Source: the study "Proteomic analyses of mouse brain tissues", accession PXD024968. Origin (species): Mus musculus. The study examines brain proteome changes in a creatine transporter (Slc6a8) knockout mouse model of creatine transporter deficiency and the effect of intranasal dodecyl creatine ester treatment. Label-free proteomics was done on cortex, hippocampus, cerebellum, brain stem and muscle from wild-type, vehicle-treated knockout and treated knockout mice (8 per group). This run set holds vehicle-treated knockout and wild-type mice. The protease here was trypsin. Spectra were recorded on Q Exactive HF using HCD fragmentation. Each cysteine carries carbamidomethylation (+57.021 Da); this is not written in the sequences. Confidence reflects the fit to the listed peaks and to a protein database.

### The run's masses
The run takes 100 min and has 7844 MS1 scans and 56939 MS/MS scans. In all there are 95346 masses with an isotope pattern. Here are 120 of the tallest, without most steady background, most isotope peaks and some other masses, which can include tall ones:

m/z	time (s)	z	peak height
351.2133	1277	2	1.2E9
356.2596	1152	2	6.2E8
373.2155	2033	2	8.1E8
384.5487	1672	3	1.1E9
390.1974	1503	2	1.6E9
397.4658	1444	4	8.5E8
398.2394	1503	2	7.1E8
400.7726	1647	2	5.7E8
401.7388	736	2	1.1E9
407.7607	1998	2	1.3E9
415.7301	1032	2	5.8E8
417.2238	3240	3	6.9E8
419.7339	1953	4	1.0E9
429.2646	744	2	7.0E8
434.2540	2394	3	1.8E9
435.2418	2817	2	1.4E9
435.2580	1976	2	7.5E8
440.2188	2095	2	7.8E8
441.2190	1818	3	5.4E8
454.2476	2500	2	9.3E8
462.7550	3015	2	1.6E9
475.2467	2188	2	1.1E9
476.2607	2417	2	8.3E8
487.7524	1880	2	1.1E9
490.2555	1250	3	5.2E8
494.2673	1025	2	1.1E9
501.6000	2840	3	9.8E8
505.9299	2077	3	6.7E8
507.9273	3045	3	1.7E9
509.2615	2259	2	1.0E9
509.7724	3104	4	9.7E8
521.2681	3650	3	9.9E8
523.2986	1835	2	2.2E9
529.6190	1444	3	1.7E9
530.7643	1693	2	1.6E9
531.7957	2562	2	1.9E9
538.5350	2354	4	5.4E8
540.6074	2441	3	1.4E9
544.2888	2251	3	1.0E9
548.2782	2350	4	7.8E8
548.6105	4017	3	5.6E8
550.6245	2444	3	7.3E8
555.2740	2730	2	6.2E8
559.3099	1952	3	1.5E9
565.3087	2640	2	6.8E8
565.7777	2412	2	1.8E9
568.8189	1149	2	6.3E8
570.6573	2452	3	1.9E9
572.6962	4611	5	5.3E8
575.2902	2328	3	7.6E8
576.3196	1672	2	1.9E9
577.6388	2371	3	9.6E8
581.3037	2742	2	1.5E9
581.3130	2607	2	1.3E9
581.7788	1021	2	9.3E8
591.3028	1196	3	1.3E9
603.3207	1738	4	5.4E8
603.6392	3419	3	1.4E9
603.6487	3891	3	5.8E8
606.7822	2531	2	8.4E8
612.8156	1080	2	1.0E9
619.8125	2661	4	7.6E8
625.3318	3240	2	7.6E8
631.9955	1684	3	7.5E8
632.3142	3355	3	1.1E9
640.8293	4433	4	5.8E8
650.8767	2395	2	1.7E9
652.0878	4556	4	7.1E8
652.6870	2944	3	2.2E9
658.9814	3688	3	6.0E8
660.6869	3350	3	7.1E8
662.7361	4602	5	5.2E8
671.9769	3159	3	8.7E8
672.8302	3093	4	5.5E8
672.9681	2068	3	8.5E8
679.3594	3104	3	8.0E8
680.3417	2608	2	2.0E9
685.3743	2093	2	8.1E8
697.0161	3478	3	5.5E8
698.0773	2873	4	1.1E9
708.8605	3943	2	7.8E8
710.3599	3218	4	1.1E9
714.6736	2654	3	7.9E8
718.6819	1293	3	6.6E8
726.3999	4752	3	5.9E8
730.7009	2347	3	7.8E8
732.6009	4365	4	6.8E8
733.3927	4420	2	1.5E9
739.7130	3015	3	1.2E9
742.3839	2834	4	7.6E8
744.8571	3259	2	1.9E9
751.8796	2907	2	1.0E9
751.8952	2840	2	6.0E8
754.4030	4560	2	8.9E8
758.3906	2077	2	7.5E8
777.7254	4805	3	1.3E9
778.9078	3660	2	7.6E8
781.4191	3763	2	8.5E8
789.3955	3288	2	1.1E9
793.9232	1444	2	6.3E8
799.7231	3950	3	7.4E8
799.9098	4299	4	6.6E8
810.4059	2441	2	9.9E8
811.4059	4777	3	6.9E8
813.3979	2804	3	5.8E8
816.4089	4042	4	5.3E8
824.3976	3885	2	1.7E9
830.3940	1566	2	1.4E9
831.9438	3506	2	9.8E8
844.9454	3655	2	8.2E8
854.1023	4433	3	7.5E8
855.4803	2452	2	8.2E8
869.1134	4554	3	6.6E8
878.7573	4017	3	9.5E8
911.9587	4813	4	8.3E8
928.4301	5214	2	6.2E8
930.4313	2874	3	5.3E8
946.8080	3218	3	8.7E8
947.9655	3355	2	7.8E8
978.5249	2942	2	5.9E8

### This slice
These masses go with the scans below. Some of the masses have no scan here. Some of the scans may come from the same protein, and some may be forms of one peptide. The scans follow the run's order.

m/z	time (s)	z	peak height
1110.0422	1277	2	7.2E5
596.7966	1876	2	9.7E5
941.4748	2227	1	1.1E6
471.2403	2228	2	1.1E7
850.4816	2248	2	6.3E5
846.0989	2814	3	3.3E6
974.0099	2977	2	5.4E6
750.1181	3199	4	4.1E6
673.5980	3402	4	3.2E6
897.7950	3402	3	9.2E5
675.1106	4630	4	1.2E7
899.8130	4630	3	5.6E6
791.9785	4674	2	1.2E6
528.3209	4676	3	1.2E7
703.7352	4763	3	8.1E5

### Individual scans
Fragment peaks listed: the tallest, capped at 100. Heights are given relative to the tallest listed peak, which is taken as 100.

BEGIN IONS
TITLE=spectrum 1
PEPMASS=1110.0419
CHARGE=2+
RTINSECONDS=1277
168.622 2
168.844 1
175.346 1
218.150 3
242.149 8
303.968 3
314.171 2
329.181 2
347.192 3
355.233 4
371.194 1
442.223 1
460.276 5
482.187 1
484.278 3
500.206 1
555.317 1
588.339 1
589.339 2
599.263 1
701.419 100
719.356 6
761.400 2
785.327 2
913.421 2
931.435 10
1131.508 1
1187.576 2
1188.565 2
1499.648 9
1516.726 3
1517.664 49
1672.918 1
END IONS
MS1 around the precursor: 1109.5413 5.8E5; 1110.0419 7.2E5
ID: QIQ[Deamidated]LACLSCGLSKGPGGGSEAK
ID confidence: more likely than not, 80%
Other candidates: Q[Deamidated]IQLACLSCGLSKGPGGGSEAK - less likely, 5%
The fragments leave the site open.
Fragment matches, assuming the first: 218.150 y_2, 347.192 y_3, 242.149 b_2, 371.194 b_3, 484.278 b_4, 555.317 b_5, 329.181 y_3-H2O

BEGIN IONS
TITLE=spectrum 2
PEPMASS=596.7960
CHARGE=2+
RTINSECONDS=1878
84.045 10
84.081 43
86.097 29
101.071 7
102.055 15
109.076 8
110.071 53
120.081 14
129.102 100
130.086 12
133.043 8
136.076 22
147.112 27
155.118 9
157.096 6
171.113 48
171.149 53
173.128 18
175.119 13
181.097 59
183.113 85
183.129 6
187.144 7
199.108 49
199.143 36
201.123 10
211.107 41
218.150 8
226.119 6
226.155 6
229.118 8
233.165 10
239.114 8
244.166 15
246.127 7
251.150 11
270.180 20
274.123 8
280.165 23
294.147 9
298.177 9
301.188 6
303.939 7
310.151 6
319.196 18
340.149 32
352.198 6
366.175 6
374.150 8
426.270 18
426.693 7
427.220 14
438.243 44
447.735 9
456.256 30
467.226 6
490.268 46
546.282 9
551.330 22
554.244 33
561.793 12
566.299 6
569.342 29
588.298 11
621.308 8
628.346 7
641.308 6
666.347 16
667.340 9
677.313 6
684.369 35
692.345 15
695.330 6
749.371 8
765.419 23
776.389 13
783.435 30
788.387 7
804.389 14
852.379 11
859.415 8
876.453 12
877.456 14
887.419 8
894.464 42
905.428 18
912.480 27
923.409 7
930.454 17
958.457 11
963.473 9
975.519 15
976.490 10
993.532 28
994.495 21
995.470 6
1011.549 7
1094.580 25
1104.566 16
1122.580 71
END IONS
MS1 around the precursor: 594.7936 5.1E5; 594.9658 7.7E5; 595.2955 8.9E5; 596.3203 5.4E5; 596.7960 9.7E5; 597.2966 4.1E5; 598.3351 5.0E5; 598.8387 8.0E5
ID: VVAACAMPVM[Oxidation]K
ID confidence: highly likely, 90%
Other candidates: none in contention
Fragment matches: 147.112 y_1, 294.147 y_2, 490.268 y_4, 621.308 y_5, 692.345 y_6, 852.379 y_7, 426.693 y_7^2+, 923.409 y_8, 199.143 b_2, 270.180 b_3, 129.102 y_1-H2O, 130.086 y_1-NH3, 426.270 y_4-CH4SO, 628.346 y_6-CH4SO, 859.415 y_8-CH4SO, 930.454 y_9-CH4SO, 171.149 a_2, 84.081 Imm-K-NH3, 133.043 Imm-C(cam)

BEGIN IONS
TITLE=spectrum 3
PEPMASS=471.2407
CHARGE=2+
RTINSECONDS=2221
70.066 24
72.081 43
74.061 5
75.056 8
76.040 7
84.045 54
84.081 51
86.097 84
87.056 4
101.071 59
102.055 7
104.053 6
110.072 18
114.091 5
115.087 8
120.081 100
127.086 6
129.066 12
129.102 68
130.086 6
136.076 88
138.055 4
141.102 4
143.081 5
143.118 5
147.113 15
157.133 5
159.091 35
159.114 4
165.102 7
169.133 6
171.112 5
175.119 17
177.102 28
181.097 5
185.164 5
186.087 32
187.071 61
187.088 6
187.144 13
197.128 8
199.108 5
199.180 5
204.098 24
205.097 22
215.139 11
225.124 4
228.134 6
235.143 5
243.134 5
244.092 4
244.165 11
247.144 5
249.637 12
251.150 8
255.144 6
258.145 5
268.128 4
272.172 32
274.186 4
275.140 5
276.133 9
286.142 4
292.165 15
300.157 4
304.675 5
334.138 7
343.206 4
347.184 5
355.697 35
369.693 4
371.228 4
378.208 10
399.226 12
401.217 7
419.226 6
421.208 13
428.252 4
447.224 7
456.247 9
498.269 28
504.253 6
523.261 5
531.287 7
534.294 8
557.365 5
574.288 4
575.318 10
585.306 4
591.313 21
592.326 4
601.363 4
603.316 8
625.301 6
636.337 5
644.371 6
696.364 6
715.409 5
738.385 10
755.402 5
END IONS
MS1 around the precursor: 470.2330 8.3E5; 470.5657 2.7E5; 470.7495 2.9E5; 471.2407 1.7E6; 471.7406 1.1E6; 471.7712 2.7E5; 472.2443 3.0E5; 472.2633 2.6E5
ID: YKELGFQG
ID confidence: almost certain, 99%
Other candidates: none in contention
Fragment matches: 76.040 y_1, 204.098 y_2, 292.165 b_2, 421.208 b_3, 534.294 b_4, 591.313 b_5, 738.385 b_6, 369.693 b_6^2+, 186.087 y_2-H2O, 187.071 y_2-NH3, 334.138 y_3-NH3, 504.253 y_5-NH3, 275.140 b_2-NH3, 574.288 b_5-NH3, 300.157 ELG internal, 371.228 KEL internal, 428.252 KELG internal, 447.224 ELGF internal, 84.045 Imm-E-H2O, 84.081 Imm-K-NH3, 86.097 Imm-L/I, 101.071 Imm-Q, 102.055 Imm-E, 120.081 Imm-F, 136.076 Imm-Y

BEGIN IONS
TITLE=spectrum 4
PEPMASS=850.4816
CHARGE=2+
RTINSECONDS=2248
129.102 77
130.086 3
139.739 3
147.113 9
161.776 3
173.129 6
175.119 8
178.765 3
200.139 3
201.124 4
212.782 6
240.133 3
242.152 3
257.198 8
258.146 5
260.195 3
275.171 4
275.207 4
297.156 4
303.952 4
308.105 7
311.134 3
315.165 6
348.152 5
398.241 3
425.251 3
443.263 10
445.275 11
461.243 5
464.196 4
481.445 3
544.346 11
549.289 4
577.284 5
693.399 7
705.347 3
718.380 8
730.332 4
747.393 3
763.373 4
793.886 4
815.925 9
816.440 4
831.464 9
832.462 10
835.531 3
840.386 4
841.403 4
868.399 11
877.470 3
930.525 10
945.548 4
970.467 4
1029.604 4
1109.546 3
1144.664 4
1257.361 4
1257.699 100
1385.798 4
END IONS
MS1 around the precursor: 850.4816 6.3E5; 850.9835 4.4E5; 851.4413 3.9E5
ID: DAKKPMVVLGSSALQR
ID confidence: highly likely, 90%
Other candidates: none in contention
Fragment matches: 175.119 y_1, 718.380 y_7, 831.464 y_8, 930.525 y_9, 1029.604 y_10, 1257.699 y_12, 1385.798 y_13, 693.399 y_13^2+, 315.165 b_3, 443.263 b_4, 297.156 b_3-H2O, 425.251 b_4-H2O, 240.133 LGS-H2O internal, 258.146 LGS internal

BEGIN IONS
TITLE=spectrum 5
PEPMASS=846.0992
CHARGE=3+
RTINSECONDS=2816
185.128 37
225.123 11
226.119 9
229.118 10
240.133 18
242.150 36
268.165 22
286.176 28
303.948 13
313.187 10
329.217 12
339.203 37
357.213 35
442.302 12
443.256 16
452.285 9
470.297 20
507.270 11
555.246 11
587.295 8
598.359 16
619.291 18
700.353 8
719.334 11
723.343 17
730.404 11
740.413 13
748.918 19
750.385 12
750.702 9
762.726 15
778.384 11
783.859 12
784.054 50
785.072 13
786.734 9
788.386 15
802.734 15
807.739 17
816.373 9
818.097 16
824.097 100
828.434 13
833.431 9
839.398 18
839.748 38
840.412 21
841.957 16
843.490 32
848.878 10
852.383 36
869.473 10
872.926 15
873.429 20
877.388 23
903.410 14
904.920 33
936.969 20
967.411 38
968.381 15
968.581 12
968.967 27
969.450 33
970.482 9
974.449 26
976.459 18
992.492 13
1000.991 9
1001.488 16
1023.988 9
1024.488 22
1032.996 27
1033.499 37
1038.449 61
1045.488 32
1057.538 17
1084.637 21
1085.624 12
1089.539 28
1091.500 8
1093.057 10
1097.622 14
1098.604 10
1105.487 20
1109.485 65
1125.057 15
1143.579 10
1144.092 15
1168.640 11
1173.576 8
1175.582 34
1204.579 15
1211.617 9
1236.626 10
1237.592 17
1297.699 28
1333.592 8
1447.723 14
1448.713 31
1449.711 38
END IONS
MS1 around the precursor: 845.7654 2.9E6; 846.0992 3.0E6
ID: not identified

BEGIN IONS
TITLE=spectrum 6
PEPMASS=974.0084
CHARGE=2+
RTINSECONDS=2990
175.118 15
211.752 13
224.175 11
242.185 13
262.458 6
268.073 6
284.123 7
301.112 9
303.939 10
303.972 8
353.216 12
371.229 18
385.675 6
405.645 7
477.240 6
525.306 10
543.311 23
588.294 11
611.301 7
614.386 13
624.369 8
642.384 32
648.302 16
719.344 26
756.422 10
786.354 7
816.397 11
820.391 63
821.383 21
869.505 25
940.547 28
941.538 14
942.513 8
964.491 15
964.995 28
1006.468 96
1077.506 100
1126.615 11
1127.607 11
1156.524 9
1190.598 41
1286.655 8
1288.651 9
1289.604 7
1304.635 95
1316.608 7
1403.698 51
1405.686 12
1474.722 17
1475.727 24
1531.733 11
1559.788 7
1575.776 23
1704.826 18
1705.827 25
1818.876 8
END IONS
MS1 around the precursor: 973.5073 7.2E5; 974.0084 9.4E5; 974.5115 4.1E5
ID: unassigned

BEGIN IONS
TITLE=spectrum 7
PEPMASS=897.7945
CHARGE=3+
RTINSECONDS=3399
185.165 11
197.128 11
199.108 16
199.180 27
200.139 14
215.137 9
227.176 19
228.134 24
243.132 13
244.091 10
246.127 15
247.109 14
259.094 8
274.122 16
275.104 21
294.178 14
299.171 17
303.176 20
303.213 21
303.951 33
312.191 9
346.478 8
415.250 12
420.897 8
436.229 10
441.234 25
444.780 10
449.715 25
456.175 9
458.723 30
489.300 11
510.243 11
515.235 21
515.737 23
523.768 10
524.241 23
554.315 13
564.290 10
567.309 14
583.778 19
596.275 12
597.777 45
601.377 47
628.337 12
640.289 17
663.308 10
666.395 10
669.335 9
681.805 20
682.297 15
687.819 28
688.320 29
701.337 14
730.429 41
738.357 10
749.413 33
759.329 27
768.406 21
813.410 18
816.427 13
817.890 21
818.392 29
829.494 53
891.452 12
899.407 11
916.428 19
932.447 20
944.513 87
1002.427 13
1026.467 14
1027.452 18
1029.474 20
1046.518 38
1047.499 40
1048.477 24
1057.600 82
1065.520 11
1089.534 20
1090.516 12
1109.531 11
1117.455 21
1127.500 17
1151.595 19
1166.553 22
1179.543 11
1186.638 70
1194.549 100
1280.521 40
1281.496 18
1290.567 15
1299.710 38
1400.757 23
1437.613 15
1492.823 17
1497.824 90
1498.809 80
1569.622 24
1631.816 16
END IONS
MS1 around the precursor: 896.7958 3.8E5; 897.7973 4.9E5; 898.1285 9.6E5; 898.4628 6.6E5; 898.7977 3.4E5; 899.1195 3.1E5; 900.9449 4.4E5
ID: NLAHQHQSMFPTLEIDVEGQLKR
ID confidence: almost certain, 99%
Other candidates: none in contention
Fragment matches: 303.213 y_2, 601.377 y_5, 730.429 y_6, 829.494 y_7, 415.250 y_7^2+, 944.513 y_8, 1057.600 y_9, 1186.638 y_10, 1299.710 y_11, 1400.757 y_12, 1497.824 y_13, 749.413 y_13^2+, 228.134 b_2, 299.171 b_3, 436.229 b_4, 564.290 b_5, 701.337 b_6, 916.428 b_8, 458.723 b_8^2+, 524.241 b_9^2+, 1194.549 b_10, 597.777 b_10^2+, 817.890 b_14^2+, 899.407 b_8-NH3, 449.715 b_8-H2O^2+, 1029.474 b_9-H2O, 515.235 b_9-H2O^2+, 515.737 b_9-NH3^2+, 687.819 b_12-H2O^2+, 688.320 b_12-NH3^2+, 1065.520 b_19-H2O^2+, 200.139 a_2, 1166.553 a_10, 197.128 TL-H2O internal, 199.108 PT internal, 215.137 TL internal, 243.132 LE internal, 294.178 PTL-H2O internal, 312.191 PTL internal, 441.234 PTLE internal, 554.315 PTLEI internal, 818.392 b_14^2+ M+1

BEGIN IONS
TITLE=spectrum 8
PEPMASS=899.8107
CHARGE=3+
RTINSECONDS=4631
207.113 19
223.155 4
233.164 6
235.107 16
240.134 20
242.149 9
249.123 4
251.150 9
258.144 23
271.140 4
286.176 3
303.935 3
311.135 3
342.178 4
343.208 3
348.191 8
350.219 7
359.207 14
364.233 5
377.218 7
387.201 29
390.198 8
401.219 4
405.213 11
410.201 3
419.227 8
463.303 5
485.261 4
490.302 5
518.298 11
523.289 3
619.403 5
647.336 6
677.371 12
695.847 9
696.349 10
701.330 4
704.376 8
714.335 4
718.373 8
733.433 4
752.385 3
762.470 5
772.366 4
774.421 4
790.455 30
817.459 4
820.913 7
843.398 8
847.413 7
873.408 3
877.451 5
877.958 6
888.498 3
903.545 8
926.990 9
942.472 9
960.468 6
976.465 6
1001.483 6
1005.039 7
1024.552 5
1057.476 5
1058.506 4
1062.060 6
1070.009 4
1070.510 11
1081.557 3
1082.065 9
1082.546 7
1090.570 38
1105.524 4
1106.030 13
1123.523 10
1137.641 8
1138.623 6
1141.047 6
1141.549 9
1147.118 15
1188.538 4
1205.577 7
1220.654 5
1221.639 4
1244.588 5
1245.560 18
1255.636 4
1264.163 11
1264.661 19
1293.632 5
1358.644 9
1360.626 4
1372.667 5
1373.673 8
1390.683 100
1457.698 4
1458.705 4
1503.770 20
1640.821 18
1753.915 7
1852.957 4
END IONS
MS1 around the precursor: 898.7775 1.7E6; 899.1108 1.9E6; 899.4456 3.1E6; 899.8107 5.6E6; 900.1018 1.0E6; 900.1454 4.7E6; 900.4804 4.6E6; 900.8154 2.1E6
ID: AVSFIGNGVVIHLPGLFEEAEKNEK
ID confidence: almost certain, 99%
Other candidates: none in contention
Fragment matches: 390.198 y_3, 647.336 y_5, 718.373 y_6, 847.413 y_7, 976.465 y_8, 1123.523 y_9, 1293.632 y_11, 1390.683 y_12, 695.847 y_12^2+, 1503.770 y_13, 752.385 y_13^2+, 1640.821 y_14, 820.913 y_14^2+, 1753.915 y_15, 877.451 y_15^2+, 1852.957 y_16, 926.990 y_16^2+, 1005.039 y_18^2+, 1062.060 y_19^2+, 1147.118 y_21^2+, 1220.654 y_22^2+, 1264.163 y_23^2+, 258.144 b_3, 405.213 b_4, 518.298 b_5, 1090.570 b_21^2+, 1105.524 y_9-H2O, 1372.667 y_12-H2O, 1373.673 y_12-NH3, 1255.636 y_23-NH3^2+, 240.134 b_3-H2O, 387.201 b_4-H2O, 1081.557 b_21-H2O^2+, 1082.065 b_21-NH3^2+, 377.218 a_4, 490.302 a_5, 207.113 SF-CO internal, 223.155 IH-CO internal, 235.107 SF internal, 251.150 IH internal, 271.140 NGV internal, 342.178 IGNG internal, 348.191 SFI internal, 350.219 VIH internal, 364.233 IHL internal, 463.303 VIHL internal, 696.349 y_12^2+ M+1, 877.958 y_15^2+ M+1, 1264.661 y_23^2+ M+1

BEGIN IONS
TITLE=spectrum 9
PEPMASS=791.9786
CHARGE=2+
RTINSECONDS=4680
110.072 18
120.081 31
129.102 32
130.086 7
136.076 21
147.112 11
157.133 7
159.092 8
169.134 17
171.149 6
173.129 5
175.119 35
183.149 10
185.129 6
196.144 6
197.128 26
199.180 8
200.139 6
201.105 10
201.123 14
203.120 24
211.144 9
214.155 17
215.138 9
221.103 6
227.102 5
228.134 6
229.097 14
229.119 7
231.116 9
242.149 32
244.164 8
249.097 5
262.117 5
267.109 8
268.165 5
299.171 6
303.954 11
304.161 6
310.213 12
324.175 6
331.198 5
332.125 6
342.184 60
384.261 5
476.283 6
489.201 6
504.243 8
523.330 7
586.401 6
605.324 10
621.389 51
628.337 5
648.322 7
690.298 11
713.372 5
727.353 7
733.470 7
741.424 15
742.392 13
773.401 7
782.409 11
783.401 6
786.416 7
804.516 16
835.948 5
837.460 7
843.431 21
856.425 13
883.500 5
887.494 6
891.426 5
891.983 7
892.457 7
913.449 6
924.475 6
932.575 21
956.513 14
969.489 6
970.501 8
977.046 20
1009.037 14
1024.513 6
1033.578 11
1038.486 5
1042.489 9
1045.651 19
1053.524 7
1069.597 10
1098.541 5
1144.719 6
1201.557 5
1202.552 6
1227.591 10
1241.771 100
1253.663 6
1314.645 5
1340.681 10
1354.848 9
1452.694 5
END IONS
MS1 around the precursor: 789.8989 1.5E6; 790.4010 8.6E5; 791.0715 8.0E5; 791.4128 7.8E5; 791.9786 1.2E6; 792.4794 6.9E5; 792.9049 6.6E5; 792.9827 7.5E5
ID: MPIPVIQAFGILKR
ID confidence: almost certain, 99%
Other candidates: none in contention
Fragment matches: 175.119 y_1, 586.401 y_5, 733.470 y_6, 804.516 y_7, 932.575 y_8, 1045.651 y_9, 523.330 y_9^2+, 1144.719 y_10, 1241.771 y_11, 621.389 y_11^2+, 1354.848 y_12, 229.097 b_2, 342.184 b_3, 324.175 b_3-H2O, 201.105 a_2, 310.213 IPV internal, 120.081 Imm-F

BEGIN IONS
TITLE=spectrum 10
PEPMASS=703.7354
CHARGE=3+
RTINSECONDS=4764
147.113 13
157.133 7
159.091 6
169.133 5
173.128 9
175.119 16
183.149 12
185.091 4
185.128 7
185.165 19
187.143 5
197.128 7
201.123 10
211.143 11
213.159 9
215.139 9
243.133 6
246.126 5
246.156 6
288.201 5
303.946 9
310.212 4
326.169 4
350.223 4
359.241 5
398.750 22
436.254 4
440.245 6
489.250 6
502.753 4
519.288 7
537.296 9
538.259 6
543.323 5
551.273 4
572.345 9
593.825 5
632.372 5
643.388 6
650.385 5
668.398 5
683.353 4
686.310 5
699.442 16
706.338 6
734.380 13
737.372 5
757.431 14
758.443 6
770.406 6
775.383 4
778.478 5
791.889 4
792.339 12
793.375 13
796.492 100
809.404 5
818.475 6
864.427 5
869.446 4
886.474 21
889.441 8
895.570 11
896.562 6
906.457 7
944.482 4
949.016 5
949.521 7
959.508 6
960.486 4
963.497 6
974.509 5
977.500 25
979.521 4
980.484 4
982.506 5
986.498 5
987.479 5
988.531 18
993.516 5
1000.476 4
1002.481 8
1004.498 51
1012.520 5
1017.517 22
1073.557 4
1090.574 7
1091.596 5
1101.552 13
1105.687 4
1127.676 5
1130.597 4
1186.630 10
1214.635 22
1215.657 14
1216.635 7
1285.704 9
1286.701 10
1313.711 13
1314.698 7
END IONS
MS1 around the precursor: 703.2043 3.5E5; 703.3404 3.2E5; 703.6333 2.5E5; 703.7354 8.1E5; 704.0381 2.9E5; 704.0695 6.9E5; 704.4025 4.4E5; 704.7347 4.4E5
ID: LVNQEVLADPLVPPQLTIK with a sodium ion in place of a proton (+21.982 Da) (unlocalised)
ID confidence: about even, 40%
Other candidates: another sequence or form - about even, 60%
Fragment matches: 147.113 y_1, 699.442 y_6, 350.223 y_6^2+, 796.492 y_7, 398.750 y_7^2+, 895.570 y_8, 1105.687 y_10, 949.016 y_17^2+, 213.159 b_2, 1004.498 b_9, 1101.552 b_10, 1214.635 b_11, 1313.711 b_12, 778.478 y_7-H2O, 986.498 b_9-H2O, 987.479 b_9-NH3, 185.165 a_2, 1073.557 a_10, 1285.704 a_12, 310.212 PLV internal, 436.254 PPQL internal, 632.372 PLVPPQ internal, 650.385 PPQLTI internal, 949.521 y_17^2+ M+1, 1286.701 a_12 M+1

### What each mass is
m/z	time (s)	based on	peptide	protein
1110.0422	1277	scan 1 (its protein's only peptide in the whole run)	QIQ[Deamidated]LACLSCGLSKGPGGGSEAK (site uncertain)	Plcl1 (rests on one peptide)
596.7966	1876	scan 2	VVAACAMPVM[Oxidation]K	Ndufs1
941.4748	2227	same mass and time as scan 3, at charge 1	YKELGFQG	Mb
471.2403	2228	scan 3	YKELGFQG	Mb
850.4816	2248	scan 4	DAKKPMVVLGSSALQR	Ndufs1
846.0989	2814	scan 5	unlabelled	-
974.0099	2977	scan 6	unlabelled	-
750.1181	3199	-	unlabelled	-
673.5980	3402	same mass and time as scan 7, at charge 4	NLAHQHQSMFPTLEIDVEGQLKR	Adss1
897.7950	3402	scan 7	NLAHQHQSMFPTLEIDVEGQLKR	Adss1
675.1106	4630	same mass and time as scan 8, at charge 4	AVSFIGNGVVIHLPGLFEEAEKNEK	Adss1
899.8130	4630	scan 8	AVSFIGNGVVIHLPGLFEEAEKNEK	Adss1
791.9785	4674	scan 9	MPIPVIQAFGILKR	Fh
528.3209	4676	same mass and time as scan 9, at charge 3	MPIPVIQAFGILKR	Fh
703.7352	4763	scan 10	LVNQEVLADPLVPPQLTIK plus a sodium ion in place of a proton (+21.982 Da), site not determined (only a guess)	Ndufs1, if the peptide is right

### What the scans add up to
- Scans 2 and 4: 2 peptides of NADH-ubiquinone oxidoreductase 75 kDa subunit, mitochondrial (Ndufs1, Q91VD9). These scans cover residues 88-98 and 468-483 of its 727 residues. Scan 10 may belong here too.
- Scans 7 and 8: 2 peptides of Adenylosuccinate synthetase isozyme 1 (Adss1, P28650). These scans cover residues 94-118 and 198-220 of its 457 residues.